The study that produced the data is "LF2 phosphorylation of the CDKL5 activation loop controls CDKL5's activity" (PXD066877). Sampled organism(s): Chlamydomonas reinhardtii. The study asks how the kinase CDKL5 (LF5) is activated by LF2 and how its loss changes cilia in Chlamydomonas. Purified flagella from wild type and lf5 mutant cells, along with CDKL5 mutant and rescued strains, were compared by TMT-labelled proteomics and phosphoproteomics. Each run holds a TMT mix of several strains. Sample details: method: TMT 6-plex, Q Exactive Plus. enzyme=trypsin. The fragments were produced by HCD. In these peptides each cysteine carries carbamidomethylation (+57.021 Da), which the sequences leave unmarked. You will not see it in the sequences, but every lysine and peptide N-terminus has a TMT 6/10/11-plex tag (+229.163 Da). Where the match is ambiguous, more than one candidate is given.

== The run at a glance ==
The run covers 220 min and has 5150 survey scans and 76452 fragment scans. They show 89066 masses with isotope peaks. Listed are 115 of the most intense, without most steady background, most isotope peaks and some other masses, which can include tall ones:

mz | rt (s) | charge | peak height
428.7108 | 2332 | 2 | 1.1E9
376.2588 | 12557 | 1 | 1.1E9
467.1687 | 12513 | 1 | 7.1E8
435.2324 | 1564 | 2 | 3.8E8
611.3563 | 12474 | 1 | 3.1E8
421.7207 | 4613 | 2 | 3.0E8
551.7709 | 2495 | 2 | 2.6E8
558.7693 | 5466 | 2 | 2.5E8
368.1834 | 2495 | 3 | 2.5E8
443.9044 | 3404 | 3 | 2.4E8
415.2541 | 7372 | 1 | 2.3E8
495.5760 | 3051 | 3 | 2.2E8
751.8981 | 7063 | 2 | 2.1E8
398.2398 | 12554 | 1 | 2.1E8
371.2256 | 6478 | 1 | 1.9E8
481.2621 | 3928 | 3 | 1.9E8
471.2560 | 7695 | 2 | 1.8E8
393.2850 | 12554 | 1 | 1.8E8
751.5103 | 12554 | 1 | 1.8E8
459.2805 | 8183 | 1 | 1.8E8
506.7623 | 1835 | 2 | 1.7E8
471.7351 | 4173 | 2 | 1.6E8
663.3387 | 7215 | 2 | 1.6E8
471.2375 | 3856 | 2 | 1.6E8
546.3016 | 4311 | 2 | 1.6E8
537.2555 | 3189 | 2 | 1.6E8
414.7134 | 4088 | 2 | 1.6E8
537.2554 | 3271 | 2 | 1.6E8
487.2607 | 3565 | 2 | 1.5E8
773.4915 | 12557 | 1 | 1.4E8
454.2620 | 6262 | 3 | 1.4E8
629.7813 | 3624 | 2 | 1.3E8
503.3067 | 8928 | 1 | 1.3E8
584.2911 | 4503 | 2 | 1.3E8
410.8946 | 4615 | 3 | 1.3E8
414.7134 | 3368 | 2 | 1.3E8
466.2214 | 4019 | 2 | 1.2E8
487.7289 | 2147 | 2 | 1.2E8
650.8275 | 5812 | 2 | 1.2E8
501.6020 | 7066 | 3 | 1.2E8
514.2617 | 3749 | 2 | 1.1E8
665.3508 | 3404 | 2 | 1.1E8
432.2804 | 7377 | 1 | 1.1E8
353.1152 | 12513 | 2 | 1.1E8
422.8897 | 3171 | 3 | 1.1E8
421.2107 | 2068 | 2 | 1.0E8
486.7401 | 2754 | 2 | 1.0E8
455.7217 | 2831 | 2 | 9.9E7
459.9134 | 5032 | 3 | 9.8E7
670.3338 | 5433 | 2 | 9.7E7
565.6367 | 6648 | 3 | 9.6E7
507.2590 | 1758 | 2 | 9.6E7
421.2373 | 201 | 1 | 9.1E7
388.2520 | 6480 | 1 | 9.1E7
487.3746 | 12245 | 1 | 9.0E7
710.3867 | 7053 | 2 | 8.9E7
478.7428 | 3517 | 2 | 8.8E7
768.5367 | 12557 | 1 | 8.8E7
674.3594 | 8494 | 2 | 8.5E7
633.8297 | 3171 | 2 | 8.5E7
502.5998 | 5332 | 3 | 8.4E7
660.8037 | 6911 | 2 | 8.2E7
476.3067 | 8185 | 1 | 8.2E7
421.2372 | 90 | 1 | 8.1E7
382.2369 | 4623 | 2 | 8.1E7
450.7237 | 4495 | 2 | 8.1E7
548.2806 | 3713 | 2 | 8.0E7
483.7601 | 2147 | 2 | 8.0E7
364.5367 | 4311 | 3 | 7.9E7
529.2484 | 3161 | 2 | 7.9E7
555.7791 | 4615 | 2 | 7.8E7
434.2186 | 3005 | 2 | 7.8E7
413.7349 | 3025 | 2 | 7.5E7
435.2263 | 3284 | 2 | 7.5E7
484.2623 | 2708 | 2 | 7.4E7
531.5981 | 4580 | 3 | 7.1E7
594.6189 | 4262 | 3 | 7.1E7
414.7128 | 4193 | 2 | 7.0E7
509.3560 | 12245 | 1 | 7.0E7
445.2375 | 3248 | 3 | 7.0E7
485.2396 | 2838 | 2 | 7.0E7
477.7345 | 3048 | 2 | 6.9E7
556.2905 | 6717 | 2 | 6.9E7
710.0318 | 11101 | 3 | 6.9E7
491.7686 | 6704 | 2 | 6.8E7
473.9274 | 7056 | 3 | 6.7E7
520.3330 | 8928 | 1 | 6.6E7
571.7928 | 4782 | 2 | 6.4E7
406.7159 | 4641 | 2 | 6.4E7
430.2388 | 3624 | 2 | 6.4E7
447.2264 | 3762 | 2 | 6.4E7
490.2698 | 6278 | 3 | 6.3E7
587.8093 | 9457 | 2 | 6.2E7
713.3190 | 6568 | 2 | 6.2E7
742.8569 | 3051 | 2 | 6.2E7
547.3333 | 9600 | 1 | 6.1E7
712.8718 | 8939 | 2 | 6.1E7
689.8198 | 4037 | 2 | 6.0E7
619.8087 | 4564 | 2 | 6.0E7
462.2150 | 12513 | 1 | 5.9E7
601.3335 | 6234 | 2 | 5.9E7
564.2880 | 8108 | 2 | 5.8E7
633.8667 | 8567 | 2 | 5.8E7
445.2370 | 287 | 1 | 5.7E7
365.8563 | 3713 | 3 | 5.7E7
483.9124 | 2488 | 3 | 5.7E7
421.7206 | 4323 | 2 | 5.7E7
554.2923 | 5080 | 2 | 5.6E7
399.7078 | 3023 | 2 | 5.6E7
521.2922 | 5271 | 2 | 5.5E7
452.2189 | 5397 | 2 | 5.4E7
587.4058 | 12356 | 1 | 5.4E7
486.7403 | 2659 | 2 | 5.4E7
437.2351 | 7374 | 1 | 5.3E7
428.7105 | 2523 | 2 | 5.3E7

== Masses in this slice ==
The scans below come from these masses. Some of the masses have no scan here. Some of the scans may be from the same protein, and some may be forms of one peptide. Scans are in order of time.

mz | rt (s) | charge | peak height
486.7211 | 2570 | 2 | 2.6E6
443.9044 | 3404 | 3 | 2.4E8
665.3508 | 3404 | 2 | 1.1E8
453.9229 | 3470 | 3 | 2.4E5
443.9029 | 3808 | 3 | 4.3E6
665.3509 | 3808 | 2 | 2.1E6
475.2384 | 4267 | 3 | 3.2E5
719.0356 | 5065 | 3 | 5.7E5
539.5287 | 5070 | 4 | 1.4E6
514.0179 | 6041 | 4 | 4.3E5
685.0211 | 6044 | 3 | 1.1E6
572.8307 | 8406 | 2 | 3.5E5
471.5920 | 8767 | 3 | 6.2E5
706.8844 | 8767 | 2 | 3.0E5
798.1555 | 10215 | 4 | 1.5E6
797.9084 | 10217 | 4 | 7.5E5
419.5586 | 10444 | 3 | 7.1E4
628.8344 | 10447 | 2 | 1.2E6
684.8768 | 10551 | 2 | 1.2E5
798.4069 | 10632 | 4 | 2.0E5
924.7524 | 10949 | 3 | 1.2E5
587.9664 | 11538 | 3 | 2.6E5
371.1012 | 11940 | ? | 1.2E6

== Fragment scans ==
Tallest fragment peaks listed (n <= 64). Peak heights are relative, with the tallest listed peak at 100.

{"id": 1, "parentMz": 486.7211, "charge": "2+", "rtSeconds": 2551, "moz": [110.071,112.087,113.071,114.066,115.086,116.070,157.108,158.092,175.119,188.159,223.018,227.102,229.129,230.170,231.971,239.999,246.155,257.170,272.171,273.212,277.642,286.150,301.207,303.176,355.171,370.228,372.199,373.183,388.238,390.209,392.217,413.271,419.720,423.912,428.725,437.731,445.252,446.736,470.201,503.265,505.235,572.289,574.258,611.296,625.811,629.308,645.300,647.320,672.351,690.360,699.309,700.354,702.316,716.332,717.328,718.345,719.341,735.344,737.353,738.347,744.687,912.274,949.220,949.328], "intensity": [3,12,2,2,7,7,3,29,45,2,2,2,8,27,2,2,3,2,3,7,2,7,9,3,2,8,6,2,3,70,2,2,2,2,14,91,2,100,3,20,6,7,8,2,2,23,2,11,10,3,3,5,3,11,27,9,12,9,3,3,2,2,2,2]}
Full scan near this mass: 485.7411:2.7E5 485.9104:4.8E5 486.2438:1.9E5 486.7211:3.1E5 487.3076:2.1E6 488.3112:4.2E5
Marked peaks: y1 at 175.119; y2 at 246.155; y3 at 303.176; y4 at 390.209; y5 at 505.235; b1 at 301.207; y1-H2O at 157.108; y1-NH3 at 158.092; y2-NH3 at 229.129; y3-NH3 at 286.150; y4-H2O at 372.199; y4-NH3 at 373.183; y6-H3PO4 at 574.258; b2-H3PO4 at 370.228; b4-H3PO4 at 572.289; b5-H3PO4 at 629.308; a1 at 273.212; prec-H3PO4^2 at 437.731; imm. R-NH3 at 112.087; cleaved tag at 230.170
Plausible peptides: {"AS[+79.9663]DSGAR": "85%", "ASDS[+79.9663]GAR": "10%"}

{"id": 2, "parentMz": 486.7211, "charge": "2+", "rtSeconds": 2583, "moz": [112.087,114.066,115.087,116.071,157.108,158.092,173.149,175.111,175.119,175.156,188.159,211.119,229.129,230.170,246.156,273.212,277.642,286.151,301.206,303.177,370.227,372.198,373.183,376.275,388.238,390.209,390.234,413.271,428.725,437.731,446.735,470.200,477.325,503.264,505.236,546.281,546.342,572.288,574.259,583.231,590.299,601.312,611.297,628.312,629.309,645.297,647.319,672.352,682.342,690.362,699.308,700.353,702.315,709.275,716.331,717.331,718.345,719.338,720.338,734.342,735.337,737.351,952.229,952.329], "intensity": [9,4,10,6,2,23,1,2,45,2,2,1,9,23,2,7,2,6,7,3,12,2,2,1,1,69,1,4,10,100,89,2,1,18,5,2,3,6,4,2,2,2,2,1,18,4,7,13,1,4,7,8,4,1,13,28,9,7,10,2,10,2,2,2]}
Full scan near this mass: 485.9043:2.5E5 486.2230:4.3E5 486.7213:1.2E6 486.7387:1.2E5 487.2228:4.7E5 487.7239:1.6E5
The same precursor as scan 1. Recurring here: that scan's b1, y1, y2, y3, y4 and y5.
Marked peaks: y1 at 175.119; y2 at 246.156; y3 at 303.177; y4 at 390.209; y5 at 505.236; b1 at 301.206; b3 at 583.231; y1-H2O at 157.108; y1-NH3 at 158.092; y2-NH3 at 229.129; y3-NH3 at 286.151; y4-H2O at 372.198; y4-NH3 at 373.183; y6-H3PO4 at 574.259; b2-H3PO4 at 370.227; b4-H3PO4 at 572.288; b5-H3PO4 at 629.309; b5-H2O at 709.275; a1 at 273.212; prec-H3PO4^2 at 437.731; imm. R-NH3 at 112.087; cleaved tag at 230.170
Plausible peptides: {"AS[+79.9663]DSGAR": "98%"}

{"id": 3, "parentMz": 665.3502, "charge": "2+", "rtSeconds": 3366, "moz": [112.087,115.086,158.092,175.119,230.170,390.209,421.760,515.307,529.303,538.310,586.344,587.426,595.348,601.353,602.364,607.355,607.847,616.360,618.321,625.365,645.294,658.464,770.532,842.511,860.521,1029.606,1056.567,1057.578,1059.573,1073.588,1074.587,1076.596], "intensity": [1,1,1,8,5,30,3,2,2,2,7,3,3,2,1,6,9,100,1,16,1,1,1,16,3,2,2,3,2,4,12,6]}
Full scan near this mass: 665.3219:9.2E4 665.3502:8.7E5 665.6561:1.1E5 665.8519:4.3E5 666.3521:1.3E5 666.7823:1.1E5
Relative to scan 1, the neutral mass is about 357.26 Da heavier. The peaks in common include scan 1's y1 and y4. Shifted by that mass: scan 1's b1 to 658.464 (b2 here).
Marked peaks: y1 at 175.119; y4 at 390.209; b1 at 587.426; b2 at 658.464; y1-NH3 at 158.092; y7-H3PO4 at 645.294; b4-H3PO4 at 842.511; b4-H3PO4^2 at 421.760; b7-H3PO4^2 at 529.303; prec-H3PO4^2 at 616.360; imm. R-NH3 at 112.087; cleaved tag at 230.170
Plausible peptides: {"KAS[+79.9663]DSGAR": "98%"}

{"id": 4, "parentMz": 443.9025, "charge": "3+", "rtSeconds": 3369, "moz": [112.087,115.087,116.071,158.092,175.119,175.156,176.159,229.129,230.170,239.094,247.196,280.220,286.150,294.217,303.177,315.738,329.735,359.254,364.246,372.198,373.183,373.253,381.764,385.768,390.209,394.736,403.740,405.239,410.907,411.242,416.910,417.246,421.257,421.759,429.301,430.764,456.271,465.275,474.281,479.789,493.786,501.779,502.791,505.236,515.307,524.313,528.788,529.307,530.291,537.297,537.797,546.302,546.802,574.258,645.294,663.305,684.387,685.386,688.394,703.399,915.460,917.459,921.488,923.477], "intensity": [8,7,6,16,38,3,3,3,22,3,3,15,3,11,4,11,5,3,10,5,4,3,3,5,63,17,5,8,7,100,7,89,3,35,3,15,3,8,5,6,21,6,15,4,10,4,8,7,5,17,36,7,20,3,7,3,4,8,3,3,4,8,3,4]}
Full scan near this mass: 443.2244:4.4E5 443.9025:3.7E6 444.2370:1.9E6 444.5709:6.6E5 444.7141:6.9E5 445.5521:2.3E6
Against scan 1, the neutral mass is about 357.26 Da heavier. The peaks in common include scan 1's y1, y3, y4 and y5.
Marked peaks: y1 at 175.119; y3 at 303.177; y4 at 390.209; y5 at 505.236; b1^2 at 294.217; b2^2 at 329.735; y1-NH3 at 158.092; y2-NH3 at 229.129; y3-NH3 at 286.150; y4-H2O at 372.198; y4-NH3 at 373.183; y6-H3PO4 at 574.258; y7-H3PO4 at 645.294; b3-H3PO4^2 at 364.246; b4-H3PO4^2 at 421.759; b5-H3PO4^2 at 465.275; b6-H3PO4^2 at 493.786; b7-H3PO4^2 at 529.307; prec-H3PO4^3 at 411.242; imm. R-NH3 at 112.087; cleaved tag at 230.170
Plausible peptides: {"KAS[+79.9663]DSGAR": "99%"}

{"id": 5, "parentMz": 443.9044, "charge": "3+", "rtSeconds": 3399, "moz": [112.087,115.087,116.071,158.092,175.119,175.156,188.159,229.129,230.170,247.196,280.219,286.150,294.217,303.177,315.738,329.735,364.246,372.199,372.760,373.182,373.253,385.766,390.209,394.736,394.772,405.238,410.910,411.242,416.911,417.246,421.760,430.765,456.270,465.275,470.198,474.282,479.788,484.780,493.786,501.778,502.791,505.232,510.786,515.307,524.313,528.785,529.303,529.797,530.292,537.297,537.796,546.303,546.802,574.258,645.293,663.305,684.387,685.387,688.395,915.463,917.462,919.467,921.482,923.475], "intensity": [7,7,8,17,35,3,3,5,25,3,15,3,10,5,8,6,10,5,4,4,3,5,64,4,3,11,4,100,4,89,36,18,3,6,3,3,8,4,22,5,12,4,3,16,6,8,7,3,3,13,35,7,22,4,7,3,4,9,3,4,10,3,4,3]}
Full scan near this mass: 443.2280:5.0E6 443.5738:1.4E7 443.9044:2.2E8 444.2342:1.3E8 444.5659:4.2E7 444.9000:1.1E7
Same precursor as scan 4. The peaks in common include that scan's b1^2, b2^2, y1, y3, y4 and y5.
Marked peaks: y1 at 175.119; y3 at 303.177; y4 at 390.209; y5 at 505.232; b1^2 at 294.217; b2^2 at 329.735; y1-NH3 at 158.092; y2-NH3 at 229.129; y3-NH3 at 286.150; y4-H2O at 372.199; y4-NH3 at 373.182; y6-H3PO4 at 574.258; y7-H3PO4 at 645.293; b3-H3PO4^2 at 364.246; b4-H3PO4^2 at 421.760; b5-H3PO4^2 at 465.275; b6-H3PO4^2 at 493.786; b7-H3PO4^2 at 529.303; prec-H3PO4^3 at 411.242; imm. R-NH3 at 112.087; cleaved tag at 230.170
Plausible peptides: {"KAS[+79.9663]DSGAR": "99%"}

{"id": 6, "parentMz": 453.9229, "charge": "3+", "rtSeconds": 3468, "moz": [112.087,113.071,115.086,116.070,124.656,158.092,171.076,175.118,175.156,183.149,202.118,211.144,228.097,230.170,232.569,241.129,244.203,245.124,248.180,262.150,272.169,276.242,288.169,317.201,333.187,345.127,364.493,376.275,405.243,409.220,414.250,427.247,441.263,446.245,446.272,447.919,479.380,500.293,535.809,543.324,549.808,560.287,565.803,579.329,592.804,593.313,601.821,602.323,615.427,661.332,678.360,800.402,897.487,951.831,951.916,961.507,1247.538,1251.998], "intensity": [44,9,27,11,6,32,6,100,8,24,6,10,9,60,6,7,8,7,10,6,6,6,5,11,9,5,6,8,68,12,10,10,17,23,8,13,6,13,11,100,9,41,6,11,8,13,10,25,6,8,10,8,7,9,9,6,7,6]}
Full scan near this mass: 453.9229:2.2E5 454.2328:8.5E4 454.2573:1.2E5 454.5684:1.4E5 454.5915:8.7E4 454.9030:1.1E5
Marked peaks: y1 at 175.118; y2 at 262.150; y3 at 333.187; y4 at 446.272; y5 at 543.324; y5^2 at 272.169; b1 at 317.201; b2 at 446.245; b3 at 560.287; b4 at 661.332; b5^2 at 409.220; b8^2 at 549.808; y1-NH3 at 158.092; y2-NH3 at 245.124; y8-NH3 at 897.487; b5-NH3 at 800.402; prec-H2O^3 at 447.919; int. PI-CO at 183.149; int. PI at 211.144; imm. R-NH3 at 112.087; cleaved tag at 230.170
Plausible peptides: {"SENTRPIASR": "99%"}

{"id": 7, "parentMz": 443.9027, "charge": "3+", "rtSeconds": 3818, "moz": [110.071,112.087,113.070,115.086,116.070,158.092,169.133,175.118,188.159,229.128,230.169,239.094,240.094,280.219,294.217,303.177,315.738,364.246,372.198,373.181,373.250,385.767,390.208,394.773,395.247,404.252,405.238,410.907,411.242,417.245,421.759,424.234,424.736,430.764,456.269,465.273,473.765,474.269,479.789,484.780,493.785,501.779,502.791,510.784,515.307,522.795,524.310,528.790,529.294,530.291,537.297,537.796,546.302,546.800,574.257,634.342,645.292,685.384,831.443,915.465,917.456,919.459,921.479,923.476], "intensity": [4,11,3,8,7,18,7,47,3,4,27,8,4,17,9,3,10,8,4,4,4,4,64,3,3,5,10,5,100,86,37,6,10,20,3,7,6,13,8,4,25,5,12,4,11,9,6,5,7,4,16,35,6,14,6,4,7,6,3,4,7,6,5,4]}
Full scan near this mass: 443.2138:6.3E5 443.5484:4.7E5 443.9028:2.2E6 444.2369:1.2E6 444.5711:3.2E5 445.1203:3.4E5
Same precursor as scan 4, but 7 min later. The peaks in common include that scan's b1^2, y1, y3 and y4.
Marked peaks: y1 at 175.118; y3 at 303.177; y4 at 390.208; b1^2 at 294.217; y1-NH3 at 158.092; y2-NH3 at 229.128; y4-H2O at 372.198; y4-NH3 at 373.181; y6-H3PO4 at 574.257; y7-H3PO4 at 645.292; b3-H3PO4^2 at 364.246; b4-NH3 at 923.476; b4-H3PO4^2 at 421.759; b5-H3PO4^2 at 465.273; b6-H3PO4^2 at 493.785; prec-H3PO4^3 at 411.242; imm. R-NH3 at 112.087; cleaved tag at 230.169
Plausible peptides: {"KAS[+79.9663]DSGAR": "99%"}

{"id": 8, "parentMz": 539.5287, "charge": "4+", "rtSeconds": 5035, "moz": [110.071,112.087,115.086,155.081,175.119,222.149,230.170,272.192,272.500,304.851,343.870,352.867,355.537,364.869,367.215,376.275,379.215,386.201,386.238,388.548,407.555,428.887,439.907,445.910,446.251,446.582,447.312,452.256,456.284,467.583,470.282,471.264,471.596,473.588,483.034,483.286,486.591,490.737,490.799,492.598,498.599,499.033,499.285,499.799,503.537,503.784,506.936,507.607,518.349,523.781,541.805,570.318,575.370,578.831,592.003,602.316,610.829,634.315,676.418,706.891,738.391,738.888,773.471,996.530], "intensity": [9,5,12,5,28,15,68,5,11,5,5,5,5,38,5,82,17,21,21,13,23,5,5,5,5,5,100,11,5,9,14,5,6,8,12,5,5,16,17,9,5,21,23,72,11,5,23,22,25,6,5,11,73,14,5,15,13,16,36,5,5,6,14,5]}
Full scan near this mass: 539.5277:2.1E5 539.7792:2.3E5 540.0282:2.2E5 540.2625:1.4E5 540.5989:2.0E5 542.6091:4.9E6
Marked peaks: y1 at 376.275; y2 at 447.312; y3 at 518.349; y4 at 575.370; y5 at 676.418; y6 at 773.471; b2^2 at 222.149; imm. R-NH3 at 112.087; cleaved tag at 230.170
Plausible peptides: {"GRPM[+15.9949]RPM[+15.9949]S[+79.9663]AGPTGAAK": "85%"}

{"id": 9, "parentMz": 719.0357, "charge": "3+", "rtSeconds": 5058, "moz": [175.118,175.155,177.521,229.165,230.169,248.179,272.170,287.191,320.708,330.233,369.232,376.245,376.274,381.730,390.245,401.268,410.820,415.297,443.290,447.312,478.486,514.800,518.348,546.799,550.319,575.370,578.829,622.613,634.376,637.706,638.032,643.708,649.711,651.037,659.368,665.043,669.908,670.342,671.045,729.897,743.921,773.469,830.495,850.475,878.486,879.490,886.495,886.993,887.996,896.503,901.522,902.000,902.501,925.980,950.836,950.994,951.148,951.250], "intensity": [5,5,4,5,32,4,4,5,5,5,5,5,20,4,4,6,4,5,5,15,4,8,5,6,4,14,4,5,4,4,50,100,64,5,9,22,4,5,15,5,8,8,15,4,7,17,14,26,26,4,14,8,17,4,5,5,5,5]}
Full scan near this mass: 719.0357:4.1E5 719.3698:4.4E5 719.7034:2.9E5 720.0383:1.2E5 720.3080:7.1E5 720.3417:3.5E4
Same neutral mass as scan 8, at another charge and at about the same time. The peaks in common include scan 8's y1, y2, y3, y4 and y6.
Marked peaks: y1 at 376.274; y2 at 447.312; y3 at 518.348; y4 at 575.370; y6 at 773.469; y7 at 830.495; y8 at 901.522; b1 at 287.191; b2 at 443.290; a2 at 415.297; cleaved tag at 230.169
Plausible peptides: {"GRPM[+15.9949]RPM[+15.9949]S[+79.9663]AGPTGAAK": "98%"}

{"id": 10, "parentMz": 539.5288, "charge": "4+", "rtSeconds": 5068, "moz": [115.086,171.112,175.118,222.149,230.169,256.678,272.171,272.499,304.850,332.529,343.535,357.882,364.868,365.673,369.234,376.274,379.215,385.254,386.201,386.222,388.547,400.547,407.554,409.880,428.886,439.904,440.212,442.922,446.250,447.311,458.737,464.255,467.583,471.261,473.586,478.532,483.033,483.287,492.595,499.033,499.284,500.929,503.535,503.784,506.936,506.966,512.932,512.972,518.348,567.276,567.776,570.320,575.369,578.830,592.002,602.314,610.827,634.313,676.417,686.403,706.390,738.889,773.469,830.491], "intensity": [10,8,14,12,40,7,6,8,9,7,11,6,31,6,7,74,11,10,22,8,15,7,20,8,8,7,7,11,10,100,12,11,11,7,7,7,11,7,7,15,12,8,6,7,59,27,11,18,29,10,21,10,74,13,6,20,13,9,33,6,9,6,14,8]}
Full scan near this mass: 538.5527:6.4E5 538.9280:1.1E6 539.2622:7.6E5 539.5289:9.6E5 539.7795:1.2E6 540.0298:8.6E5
The same precursor as scan 8. Shared peaks include that scan's b2^2, y1, y2, y3, y4, y5 and y6.
Marked peaks: y1 at 376.274; y2 at 447.311; y3 at 518.348; y4 at 575.369; y5 at 676.417; y6 at 773.469; y7 at 830.491; b2^2 at 222.149; cleaved tag at 230.169
Plausible peptides: {"GRPM[+15.9949]RPM[+15.9949]S[+79.9663]AGPTGAAK": "98%"}

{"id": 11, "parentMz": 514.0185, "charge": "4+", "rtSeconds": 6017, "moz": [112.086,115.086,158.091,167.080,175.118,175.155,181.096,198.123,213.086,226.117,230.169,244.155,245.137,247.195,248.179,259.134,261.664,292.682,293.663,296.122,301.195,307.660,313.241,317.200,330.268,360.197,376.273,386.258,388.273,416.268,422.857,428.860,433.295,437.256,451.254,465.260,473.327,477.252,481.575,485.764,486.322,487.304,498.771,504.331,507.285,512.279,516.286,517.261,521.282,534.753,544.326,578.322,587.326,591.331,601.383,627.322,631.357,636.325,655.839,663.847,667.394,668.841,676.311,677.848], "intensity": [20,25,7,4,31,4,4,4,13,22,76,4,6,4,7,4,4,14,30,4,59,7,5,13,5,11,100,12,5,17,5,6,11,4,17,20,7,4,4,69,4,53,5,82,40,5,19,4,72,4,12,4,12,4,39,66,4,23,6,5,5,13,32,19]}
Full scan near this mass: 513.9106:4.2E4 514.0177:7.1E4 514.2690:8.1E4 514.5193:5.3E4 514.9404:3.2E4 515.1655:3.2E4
Marked peaks: y1 at 376.273; y2 at 504.331; y3 at 601.383; y3^2 at 301.195; b1 at 317.200; b2 at 416.268; b3 at 544.326; b4 at 631.357; b6^2 at 451.254; b7^2 at 534.753; b10^2 at 676.311; y2-H2O at 486.322; y2-NH3 at 487.304; y2-NH3^2 at 244.155; y3-NH3^2 at 292.682; b7-H3PO4^2 at 485.764; b8-H3PO4^2 at 521.282; b10-H3PO4^2 at 627.322; b11-H3PO4^2 at 677.848; a2 at 388.273; int. PQ-CO at 198.123; int. PD at 213.086; int. PQ at 226.117; imm. R-NH3 at 112.086; cleaved tag at 230.169
Plausible peptides: {"SVQSNRS[+79.9663]APDTPQK": "98%"}

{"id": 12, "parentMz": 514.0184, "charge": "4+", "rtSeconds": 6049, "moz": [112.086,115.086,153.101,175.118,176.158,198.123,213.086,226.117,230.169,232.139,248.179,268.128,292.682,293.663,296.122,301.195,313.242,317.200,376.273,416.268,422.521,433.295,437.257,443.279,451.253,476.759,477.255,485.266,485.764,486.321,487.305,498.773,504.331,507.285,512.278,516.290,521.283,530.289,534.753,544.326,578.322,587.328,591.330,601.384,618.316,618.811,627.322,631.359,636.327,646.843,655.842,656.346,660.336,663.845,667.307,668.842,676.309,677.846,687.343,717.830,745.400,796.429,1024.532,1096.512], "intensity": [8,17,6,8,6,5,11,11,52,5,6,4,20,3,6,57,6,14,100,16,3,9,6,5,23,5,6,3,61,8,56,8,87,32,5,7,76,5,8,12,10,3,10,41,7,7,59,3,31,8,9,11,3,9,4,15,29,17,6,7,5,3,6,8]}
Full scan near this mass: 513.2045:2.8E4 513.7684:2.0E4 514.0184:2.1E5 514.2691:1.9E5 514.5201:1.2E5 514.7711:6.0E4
The same precursor as scan 11. The peaks in common include scan 11's b4, b6^2, b7^2, b10^2, y1, y2, y3 and y3^2.
Marked peaks: y1 at 376.273; y2 at 504.331; y3 at 601.384; y3^2 at 301.195; b1 at 317.200; b2 at 416.268; b3 at 544.326; b4 at 631.359; b5 at 745.400; b6^2 at 451.253; b7^2 at 534.753; b10^2 at 676.309; y2-H2O at 486.321; y2-NH3 at 487.305; y3-NH3^2 at 292.682; b7-H3PO4^2 at 485.764; b8-H3PO4^2 at 521.283; b10-H3PO4^2 at 627.322; b10-H2O^2 at 667.307; b11-H3PO4^2 at 677.846; b11-H2O^2 at 717.830; int. PQ-CO at 198.123; int. PD at 213.086; int. PQ at 226.117; imm. R-NH3 at 112.086; cleaved tag at 230.169
Plausible peptides: {"SVQSNRS[+79.9663]APDTPQK": "99%"}

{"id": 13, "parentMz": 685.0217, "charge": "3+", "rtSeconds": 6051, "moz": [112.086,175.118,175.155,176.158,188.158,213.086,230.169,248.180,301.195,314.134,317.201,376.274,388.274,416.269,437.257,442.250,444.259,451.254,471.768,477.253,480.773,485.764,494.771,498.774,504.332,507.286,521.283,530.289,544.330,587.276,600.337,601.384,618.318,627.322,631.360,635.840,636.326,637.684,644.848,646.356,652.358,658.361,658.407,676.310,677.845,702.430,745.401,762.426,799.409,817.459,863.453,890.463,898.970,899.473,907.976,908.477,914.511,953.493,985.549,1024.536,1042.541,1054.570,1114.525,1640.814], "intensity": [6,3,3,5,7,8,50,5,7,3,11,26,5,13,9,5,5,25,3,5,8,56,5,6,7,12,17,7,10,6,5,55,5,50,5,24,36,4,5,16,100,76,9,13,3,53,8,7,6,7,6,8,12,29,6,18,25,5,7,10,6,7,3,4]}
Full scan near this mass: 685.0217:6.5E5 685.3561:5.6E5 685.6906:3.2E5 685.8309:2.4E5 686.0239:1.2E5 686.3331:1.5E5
Same neutral mass as scan 12, at another charge and at about the same time. The peaks in common include that scan's b4, b5, b6^2, b10^2, y1, y2, y3 and y3^2.
Marked peaks: y1 at 376.274; y2 at 504.332; y3 at 601.384; y3^2 at 301.195; y4 at 702.430; y5 at 817.459; y6 at 914.511; y7 at 985.549; b1 at 317.201; b2 at 416.269; b3 at 544.330; b4 at 631.360; b5 at 745.401; b6^2 at 451.254; b10^2 at 676.310; y8-H3PO4 at 1054.570; b6-H2O^2 at 442.250; b7-H3PO4^2 at 485.764; b8-H3PO4^2 at 521.283; b10-H3PO4^2 at 627.322; b11-H3PO4^2 at 677.845; a2 at 388.274; prec-H3PO4^3 at 652.358; int. PD at 213.086; int. PDT at 314.134; imm. R-NH3 at 112.086; cleaved tag at 230.169
Plausible peptides: {"SVQSNRS[+79.9663]APDTPQK": "99%"}

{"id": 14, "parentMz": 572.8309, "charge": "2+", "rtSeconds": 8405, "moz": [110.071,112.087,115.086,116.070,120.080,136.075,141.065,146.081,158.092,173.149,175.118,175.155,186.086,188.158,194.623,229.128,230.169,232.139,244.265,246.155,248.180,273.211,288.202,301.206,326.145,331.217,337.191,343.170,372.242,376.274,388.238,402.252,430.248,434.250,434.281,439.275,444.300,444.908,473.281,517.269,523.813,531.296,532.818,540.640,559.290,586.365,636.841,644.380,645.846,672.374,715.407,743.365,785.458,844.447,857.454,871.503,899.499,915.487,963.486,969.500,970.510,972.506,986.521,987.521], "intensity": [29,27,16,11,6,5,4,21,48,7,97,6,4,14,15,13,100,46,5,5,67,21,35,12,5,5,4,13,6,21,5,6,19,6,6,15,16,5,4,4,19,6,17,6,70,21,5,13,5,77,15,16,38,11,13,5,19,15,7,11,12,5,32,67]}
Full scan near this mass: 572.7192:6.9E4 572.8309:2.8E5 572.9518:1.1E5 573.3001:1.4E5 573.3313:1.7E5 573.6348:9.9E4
Marked peaks: y1 at 175.118; y2 at 246.155; y4 at 473.281; y5 at 586.365; y6 at 715.407; y7 at 844.447; b1 at 301.206; b2 at 430.248; b3 at 559.290; b4 at 672.374; b5 at 785.458; b6 at 899.499; y1-NH3 at 158.092; y2-NH3 at 229.128; y3-NH3 at 343.170; a1 at 273.211; a2 at 402.252; a3 at 531.296; a4 at 644.380; a6 at 871.503; imm. R-NH3 at 112.087; cleaved tag at 230.169
Plausible peptides: {"AEELLNAR": "99%"}

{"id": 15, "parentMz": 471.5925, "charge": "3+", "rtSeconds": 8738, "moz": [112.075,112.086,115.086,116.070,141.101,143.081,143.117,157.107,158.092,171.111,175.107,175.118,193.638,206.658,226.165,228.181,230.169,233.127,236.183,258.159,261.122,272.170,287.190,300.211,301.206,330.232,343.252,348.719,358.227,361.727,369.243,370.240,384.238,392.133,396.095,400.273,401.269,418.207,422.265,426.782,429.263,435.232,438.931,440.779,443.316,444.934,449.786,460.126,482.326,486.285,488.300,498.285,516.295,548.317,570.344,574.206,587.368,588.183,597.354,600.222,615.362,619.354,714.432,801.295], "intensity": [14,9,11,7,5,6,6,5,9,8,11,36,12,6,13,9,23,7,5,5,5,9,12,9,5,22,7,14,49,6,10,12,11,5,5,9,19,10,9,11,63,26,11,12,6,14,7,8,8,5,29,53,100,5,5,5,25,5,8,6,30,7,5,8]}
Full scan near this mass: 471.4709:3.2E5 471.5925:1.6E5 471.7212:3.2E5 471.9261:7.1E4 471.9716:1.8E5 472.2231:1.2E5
Marked peaks: y1 at 175.118; y3 at 435.232; y4 at 548.317; y5 at 619.354; b1^2 at 193.638; y1-H2O at 157.107; y1-NH3 at 158.092; y3-NH3 at 418.207; b2-NH3 at 482.326; b4-H3PO4^2 at 348.719; b5-H3PO4^2 at 384.238; b6-H3PO4^2 at 440.779; prec-H3PO4^3 at 438.931; imm. R-NH3 at 112.086; cleaved tag at 230.169
Plausible peptides: {"RIQS[+79.9663]ALPYR": "98%"}

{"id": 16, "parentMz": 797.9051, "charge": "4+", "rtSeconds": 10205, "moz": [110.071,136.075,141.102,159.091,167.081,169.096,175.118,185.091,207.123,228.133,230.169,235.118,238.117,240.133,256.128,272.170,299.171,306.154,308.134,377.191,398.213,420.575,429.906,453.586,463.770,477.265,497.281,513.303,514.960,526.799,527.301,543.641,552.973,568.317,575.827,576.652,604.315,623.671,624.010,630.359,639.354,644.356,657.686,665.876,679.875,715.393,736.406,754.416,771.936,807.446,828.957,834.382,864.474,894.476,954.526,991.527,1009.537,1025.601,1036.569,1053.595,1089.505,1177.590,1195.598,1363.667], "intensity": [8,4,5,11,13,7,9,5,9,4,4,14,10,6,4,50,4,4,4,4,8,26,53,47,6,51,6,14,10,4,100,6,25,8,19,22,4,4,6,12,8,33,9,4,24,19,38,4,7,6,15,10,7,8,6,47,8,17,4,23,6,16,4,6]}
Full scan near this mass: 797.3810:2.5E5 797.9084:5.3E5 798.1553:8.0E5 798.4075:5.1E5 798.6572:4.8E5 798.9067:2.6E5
Marked peaks: y1 at 175.118; y2 at 272.170; y8 at 834.382; y11 at 1089.505; b8 at 954.526; b9 at 1053.595; b9^2 at 527.301; b10^2 at 575.827; b11^2 at 644.356; b11^3 at 429.906; b12^2 at 679.875; b12^3 at 453.586; b13^2 at 715.393; b13^3 at 477.265; b14^2 at 771.936; b14^3 at 514.960; b15^2 at 828.957; b15^3 at 552.973; b16^2 at 864.474; b16^3 at 576.652; b18^3 at 657.686; y4-H3PO4 at 398.213; y5-H3PO4 at 497.281; y6-H3PO4 at 568.317; y7-H3PO4 at 639.354; y8-H3PO4 at 736.406; y9-H3PO4 at 807.446; y10-H3PO4 at 894.476; y11-H3PO4 at 991.527; y13-H3PO4 at 1177.590; y14-H3PO4 at 1363.667; b9-NH3 at 1036.569; a9 at 1025.601; int. AP-CO at 141.102; int. PS-H2O at 167.081; int. AP at 169.096; int. PS at 185.091; int. PH-CO at 207.123; int. LN at 228.133; int. PH at 235.118; int. PGT-H2O at 238.117; int. APA at 240.133; int. PGT at 256.128; int. ALN at 299.171; int. PHA at 306.154; int. PHAA at 377.191; int. PHAALN at 604.315; imm. H at 110.071; imm. W at 159.091; cleaved tag at 230.169
Plausible peptides: {"NRPGTAGAVPHAALNAWGEPSAPAAVGS[+79.9663]PR": "99%"}

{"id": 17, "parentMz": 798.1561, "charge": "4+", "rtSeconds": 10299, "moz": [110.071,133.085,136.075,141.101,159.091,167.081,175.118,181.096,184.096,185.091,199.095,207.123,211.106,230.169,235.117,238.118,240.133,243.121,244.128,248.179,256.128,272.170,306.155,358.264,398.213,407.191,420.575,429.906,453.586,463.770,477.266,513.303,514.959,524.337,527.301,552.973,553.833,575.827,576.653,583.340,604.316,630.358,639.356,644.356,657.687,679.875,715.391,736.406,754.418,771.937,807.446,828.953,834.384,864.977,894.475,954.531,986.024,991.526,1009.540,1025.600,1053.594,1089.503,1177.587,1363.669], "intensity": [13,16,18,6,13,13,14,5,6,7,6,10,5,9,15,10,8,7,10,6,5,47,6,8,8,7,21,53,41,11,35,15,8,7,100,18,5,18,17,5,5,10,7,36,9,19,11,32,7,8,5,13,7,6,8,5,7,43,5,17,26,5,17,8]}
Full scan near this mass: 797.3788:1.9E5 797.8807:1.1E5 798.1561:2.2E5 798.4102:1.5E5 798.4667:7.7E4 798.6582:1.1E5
Marked peaks: y1 at 175.118; y2 at 272.170; y8 at 834.384; y11 at 1089.503; b8 at 954.531; b9 at 1053.594; b9^2 at 527.301; b10^2 at 575.827; b11^2 at 644.356; b11^3 at 429.906; b12^2 at 679.875; b12^3 at 453.586; b13^2 at 715.391; b13^3 at 477.266; b14^2 at 771.937; b14^3 at 514.959; b15^2 at 828.953; b15^3 at 552.973; b16^3 at 576.653; b18^2 at 986.024; b18^3 at 657.687; y4-H3PO4 at 398.213; y7-H3PO4 at 639.356; y8-H3PO4 at 736.406; y9-H3PO4 at 807.446; y10-H3PO4 at 894.475; y11-H3PO4 at 991.526; y13-H3PO4 at 1177.587; y14-H3PO4 at 1363.669; a9 at 1025.600; int. PS-H2O at 167.081; int. PS at 185.091; int. PH-CO at 207.123; int. PH at 235.117; int. PGT-H2O at 238.118; int. APA at 240.133; int. PGT at 256.128; int. PHA at 306.155; int. PHAALN at 604.316; imm. H at 110.071; imm. W at 159.091; cleaved tag at 230.169
Plausible peptides: {"NRPGTAGAVPHAALNAWGEPSAPAAVGS[+79.9663]PR selected as M+1": "99%"}

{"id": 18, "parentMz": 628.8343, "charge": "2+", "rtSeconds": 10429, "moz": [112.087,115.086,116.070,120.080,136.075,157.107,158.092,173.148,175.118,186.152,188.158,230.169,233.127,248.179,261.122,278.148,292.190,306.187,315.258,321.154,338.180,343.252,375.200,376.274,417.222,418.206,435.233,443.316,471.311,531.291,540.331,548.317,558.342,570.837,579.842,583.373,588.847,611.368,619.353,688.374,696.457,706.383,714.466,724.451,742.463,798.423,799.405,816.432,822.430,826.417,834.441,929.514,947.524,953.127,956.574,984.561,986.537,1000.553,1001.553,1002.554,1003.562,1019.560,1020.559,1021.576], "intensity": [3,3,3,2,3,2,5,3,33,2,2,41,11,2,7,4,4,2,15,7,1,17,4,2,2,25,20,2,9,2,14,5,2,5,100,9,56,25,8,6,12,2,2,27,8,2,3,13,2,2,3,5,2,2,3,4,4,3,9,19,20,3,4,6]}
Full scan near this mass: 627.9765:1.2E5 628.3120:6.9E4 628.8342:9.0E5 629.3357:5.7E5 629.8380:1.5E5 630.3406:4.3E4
Compared with scan 15, the neutral mass is about 156.10 Da lighter. Shared peaks include scan 15's y1, y3, y4 and y5.
Marked peaks: y1 at 175.118; y2 at 338.180; y3 at 435.233; y4 at 548.317; y5 at 619.353; b1 at 343.252; b2 at 471.311; b5 at 822.430; y1-H2O at 157.107; y1-NH3 at 158.092; y2-NH3 at 321.154; y3-H2O at 417.222; y3-NH3 at 418.206; y4-NH3 at 531.291; y6-H3PO4 at 688.374; y7-H3PO4 at 816.432; b3-H3PO4 at 540.331; b4-H3PO4 at 611.368; b5-H3PO4 at 724.451; b7-H3PO4 at 984.561; a1 at 315.258; a2 at 443.316; prec-H3PO4^2 at 579.842; int. PY-CO at 233.127; int. PY at 261.122; imm. R-NH3 at 112.087; imm. Y at 136.075; cleaved tag at 230.169
Plausible peptides: {"IQS[+79.9663]ALPYR": "99%"}

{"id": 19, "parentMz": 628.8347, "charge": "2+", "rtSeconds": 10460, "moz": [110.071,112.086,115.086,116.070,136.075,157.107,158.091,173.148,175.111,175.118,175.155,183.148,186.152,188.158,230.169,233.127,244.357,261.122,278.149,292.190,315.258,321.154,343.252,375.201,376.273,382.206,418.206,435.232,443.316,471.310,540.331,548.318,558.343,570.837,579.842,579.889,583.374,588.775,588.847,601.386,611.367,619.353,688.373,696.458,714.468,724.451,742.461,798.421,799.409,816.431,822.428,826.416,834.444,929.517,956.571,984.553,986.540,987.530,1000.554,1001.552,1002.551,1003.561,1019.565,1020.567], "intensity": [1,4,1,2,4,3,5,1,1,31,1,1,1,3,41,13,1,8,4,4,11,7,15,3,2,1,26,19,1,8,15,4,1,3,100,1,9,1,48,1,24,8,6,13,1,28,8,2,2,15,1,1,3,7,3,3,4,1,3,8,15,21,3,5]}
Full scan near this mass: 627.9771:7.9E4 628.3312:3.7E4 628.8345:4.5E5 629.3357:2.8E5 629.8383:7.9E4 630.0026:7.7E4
Same precursor as scan 18. Shared peaks include that scan's b1, b2, b5, y1, y3, y4 and y5.
Marked peaks: y1 at 175.118; y3 at 435.232; y4 at 548.318; y5 at 619.353; b1 at 343.252; b2 at 471.310; b5 at 822.428; y1-H2O at 157.107; y1-NH3 at 158.091; y2-NH3 at 321.154; y3-NH3 at 418.206; y6-H3PO4 at 688.373; y7-H3PO4 at 816.431; b3-H3PO4 at 540.331; b4-H3PO4 at 611.367; b5-H3PO4 at 724.451; a1 at 315.258; a2 at 443.316; prec-H3PO4^2 at 579.842; int. PY-CO at 233.127; int. PY at 261.122; imm. R-NH3 at 112.086; imm. Y at 136.075; cleaved tag at 230.169
Plausible peptides: {"IQS[+79.9663]ALPYR": "99%"}

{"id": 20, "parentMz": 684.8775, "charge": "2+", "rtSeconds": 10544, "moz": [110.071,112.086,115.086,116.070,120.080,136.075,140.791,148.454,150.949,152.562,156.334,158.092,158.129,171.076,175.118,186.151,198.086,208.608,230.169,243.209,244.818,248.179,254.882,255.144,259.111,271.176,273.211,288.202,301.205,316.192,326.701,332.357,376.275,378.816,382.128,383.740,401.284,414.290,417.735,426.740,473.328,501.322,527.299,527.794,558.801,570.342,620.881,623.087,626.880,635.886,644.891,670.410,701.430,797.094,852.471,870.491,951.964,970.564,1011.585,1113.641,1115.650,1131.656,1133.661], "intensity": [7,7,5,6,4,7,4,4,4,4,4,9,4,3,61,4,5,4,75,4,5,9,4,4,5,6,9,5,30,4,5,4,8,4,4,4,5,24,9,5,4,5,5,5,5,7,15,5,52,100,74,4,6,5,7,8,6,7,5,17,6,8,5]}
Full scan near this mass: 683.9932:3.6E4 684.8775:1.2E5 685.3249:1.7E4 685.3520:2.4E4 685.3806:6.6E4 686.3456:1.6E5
Marked peaks: y1 at 175.118; y2 at 288.202; y3 at 401.284; y6 at 701.430; b1 at 301.205; b2 at 414.290; b3 at 501.322; y1-NH3 at 158.092; y2-NH3 at 271.176; y9-H3PO4 at 970.564; b4-H3PO4 at 570.342; b7-H3PO4 at 870.491; a1 at 273.211; a3 at 473.328; prec-H3PO4^2 at 635.886; imm. R-NH3 at 112.086; cleaved tag at 230.169
Plausible peptides: {"ALSS[+79.9663]QATLLR": "95%"}

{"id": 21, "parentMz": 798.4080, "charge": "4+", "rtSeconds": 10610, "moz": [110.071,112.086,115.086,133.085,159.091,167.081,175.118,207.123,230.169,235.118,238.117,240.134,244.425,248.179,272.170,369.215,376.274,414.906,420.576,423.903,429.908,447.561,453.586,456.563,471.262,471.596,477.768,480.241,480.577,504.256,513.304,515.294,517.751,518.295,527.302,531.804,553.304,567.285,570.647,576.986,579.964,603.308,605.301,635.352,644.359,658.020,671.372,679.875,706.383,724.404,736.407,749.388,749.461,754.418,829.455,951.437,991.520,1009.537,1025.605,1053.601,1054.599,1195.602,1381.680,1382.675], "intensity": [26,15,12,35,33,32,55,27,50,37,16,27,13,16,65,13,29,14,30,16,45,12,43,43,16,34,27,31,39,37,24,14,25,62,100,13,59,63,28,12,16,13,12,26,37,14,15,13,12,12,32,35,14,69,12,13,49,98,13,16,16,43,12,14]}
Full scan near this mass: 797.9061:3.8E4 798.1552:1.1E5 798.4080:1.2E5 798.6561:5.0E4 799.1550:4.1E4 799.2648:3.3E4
Marked peaks: y1 at 175.118; y2 at 272.170; y5 at 515.294; y8 at 754.418; y11 at 1009.537; y13 at 1195.602; y14 at 1381.680; b8^2 at 517.751; b9^2 at 567.285; b11^3 at 456.563; b12^3 at 480.241; b16^3 at 603.308; y8-H2O at 736.407; y11-H2O at 991.520; b5-H3PO4^2 at 369.215; b9-H3PO4^2 at 518.295; b11-H3PO4^2 at 635.352; b13-H3PO4^2 at 706.383; int. PH-CO at 207.123; int. PH at 235.118; int. APA at 240.134; imm. H at 110.071; imm. R-NH3 at 112.086; imm. W at 159.091; cleaved tag at 230.169; b12^3 iso1 at 480.577; y14 iso1 at 1382.675
Plausible peptides: {"NRPGT[+79.9663]AGAVPHAALNAWGEPSAPAAVGSPR selected as M+2": "90%"}

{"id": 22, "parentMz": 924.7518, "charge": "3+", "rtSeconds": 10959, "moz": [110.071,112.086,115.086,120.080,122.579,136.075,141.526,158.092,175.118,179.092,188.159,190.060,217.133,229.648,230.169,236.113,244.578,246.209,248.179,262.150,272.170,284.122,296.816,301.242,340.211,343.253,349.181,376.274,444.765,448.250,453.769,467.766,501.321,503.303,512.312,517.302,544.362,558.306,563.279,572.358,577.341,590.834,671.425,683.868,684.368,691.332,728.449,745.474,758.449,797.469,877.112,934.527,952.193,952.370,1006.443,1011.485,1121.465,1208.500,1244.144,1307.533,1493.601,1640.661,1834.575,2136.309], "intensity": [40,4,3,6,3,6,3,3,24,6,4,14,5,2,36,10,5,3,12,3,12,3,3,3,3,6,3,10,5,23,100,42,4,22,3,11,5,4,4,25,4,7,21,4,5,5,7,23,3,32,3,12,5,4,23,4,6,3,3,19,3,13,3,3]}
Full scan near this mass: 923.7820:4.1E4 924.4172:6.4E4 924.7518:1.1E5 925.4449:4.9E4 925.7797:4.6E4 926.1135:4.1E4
Marked peaks: y1 at 175.118; y2 at 262.150; y3 at 349.181; y4 at 448.250; y5 at 563.279; y6 at 691.332; y9 at 1006.443; y10 at 1121.465; y12 at 1307.533; y14 at 1493.601; y15 at 1640.661; b1 at 343.253; b3 at 501.321; b4 at 572.358; b5 at 671.425; b6 at 728.449; y1-NH3 at 158.092; b7-H3PO4 at 797.469; b8-H3PO4 at 934.527; b8-H3PO4^2 at 467.766; b9-H3PO4^2 at 517.302; b10-H3PO4^2 at 590.834; b12-H3PO4^2 at 683.868; a4 at 544.362; imm. H at 110.071; imm. R-NH3 at 112.086; imm. F at 120.080; cleaved tag at 230.169; b12-H3PO4^2 iso1 at 684.368
Plausible peptides: {"LTGAVGS[+79.9663]HVFADGEDGEEQDVSSR selected as M+1": "99%"}

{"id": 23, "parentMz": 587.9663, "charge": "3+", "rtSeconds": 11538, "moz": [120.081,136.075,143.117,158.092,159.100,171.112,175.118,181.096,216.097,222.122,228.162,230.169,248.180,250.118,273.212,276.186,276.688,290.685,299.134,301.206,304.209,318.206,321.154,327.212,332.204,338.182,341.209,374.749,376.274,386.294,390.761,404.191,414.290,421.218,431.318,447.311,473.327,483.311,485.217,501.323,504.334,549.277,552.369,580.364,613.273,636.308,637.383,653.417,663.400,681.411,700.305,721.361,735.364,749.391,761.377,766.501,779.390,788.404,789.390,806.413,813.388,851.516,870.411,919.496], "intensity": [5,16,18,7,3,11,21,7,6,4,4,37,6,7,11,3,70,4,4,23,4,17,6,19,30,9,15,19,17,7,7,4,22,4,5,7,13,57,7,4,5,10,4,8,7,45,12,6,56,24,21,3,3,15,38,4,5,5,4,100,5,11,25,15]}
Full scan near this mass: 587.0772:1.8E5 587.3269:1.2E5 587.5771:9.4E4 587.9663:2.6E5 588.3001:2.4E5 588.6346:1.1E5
Marked peaks: y1 at 175.118; y2 at 338.182; y3 at 485.217; y4 at 613.273; y5 at 700.305; y6 at 813.388; y7 at 870.411; b1 at 301.206; b2 at 414.290; b5 at 779.390; y1-NH3 at 158.092; y2-NH3 at 321.154; y3-CH4SO at 421.218; y4-CH4SO at 549.277; y5-CH4SO at 636.308; y6-CH4SO at 749.391; y7-CH4SO at 806.413; y8-CH4SO at 919.496; b3-H3PO4 at 483.311; b4-H3PO4 at 580.364; b5-H3PO4 at 681.411; b5-H2O at 761.377; b7-H3PO4 at 851.516; a1 at 273.212; a2 at 386.294; imm. Y at 136.075; cleaved tag at 230.169
Plausible peptides: {"ALS[+79.9663]PTIGLSQM[+15.9949]YR": "99%"}

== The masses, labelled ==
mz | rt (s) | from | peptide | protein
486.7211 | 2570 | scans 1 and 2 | AS[+79.9663]DSGAR | Uncharacterized protein (A0A2K3DDM6)
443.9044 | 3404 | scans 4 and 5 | KAS[+79.9663]DSGAR | Uncharacterized protein (A0A2K3DDM6)
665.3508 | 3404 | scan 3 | KAS[+79.9663]DSGAR | Uncharacterized protein (A0A2K3DDM6)
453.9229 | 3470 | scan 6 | SENTRPIASR | Uncharacterized protein (A0A2K3DDM6)
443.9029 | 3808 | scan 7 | KAS[+79.9663]DSGAR | Uncharacterized protein (A0A2K3DDM6)
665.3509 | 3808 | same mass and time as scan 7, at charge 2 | KAS[+79.9663]DSGAR | Uncharacterized protein (A0A2K3DDM6)
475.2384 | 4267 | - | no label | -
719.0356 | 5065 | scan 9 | GRPM[+15.9949]RPM[+15.9949]S[+79.9663]AGPTGAAK | Uncharacterized protein (A0A2K3DDM6)
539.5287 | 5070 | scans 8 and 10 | GRPM[+15.9949]RPM[+15.9949]S[+79.9663]AGPTGAAK | Uncharacterized protein (A0A2K3DDM6)
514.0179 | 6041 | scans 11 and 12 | SVQSNRS[+79.9663]APDTPQK | Uncharacterized protein (A0A2K3DDM6)
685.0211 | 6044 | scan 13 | SVQSNRS[+79.9663]APDTPQK | Uncharacterized protein (A0A2K3DDM6)
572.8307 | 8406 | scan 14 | AEELLNAR | Uncharacterized protein (A0A2K3DDM6)
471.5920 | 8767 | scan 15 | RIQS[+79.9663]ALPYR | Uncharacterized protein (A0A2K3DDM6)
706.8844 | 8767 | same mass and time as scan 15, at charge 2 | RIQS[+79.9663]ALPYR | Uncharacterized protein (A0A2K3DDM6)
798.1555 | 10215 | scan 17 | NRPGTAGAVPHAALNAWGEPSAPAAVGS[+79.9663]PR selected as M+1 | Uncharacterized protein (A0A2K3DDM6)
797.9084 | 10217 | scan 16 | NRPGTAGAVPHAALNAWGEPSAPAAVGS[+79.9663]PR | Uncharacterized protein (A0A2K3DDM6)
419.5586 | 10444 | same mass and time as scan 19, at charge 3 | IQS[+79.9663]ALPYR | Uncharacterized protein (A0A2K3DDM6)
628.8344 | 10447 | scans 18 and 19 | IQS[+79.9663]ALPYR | Uncharacterized protein (A0A2K3DDM6)
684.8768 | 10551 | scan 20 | ALSS[+79.9663]QATLLR | Uncharacterized protein (A0A2K3DDM6)
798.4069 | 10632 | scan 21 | NRPGT[+79.9663]AGAVPHAALNAWGEPSAPAAVGSPR selected as M+2 | Uncharacterized protein (A0A2K3DDM6)
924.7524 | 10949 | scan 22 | LTGAVGS[+79.9663]HVFADGEDGEEQDVSSR selected as M+1 | Uncharacterized protein (A0A2K3DDM6)
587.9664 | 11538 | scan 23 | ALS[+79.9663]PTIGLSQM[+15.9949]YR | Uncharacterized protein (A0A2K3DDM6)
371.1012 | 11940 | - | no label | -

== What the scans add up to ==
- Scans 1, 2, 3, 4, 5, 6, 7, 8, 9, 10, 11, 12, 13, 14, 15, 16, 17, 18, 19, 20, 21, 22 and 23: 12 peptides of Uncharacterized protein (CHLRE_09g389150v5, A0A2K3DDM6). These scans cover residues 57-95, 119-128, 175-182, 185-197, 328-337, 416-431, 496-519, 580-587 and 651-664 of its 1287 residues.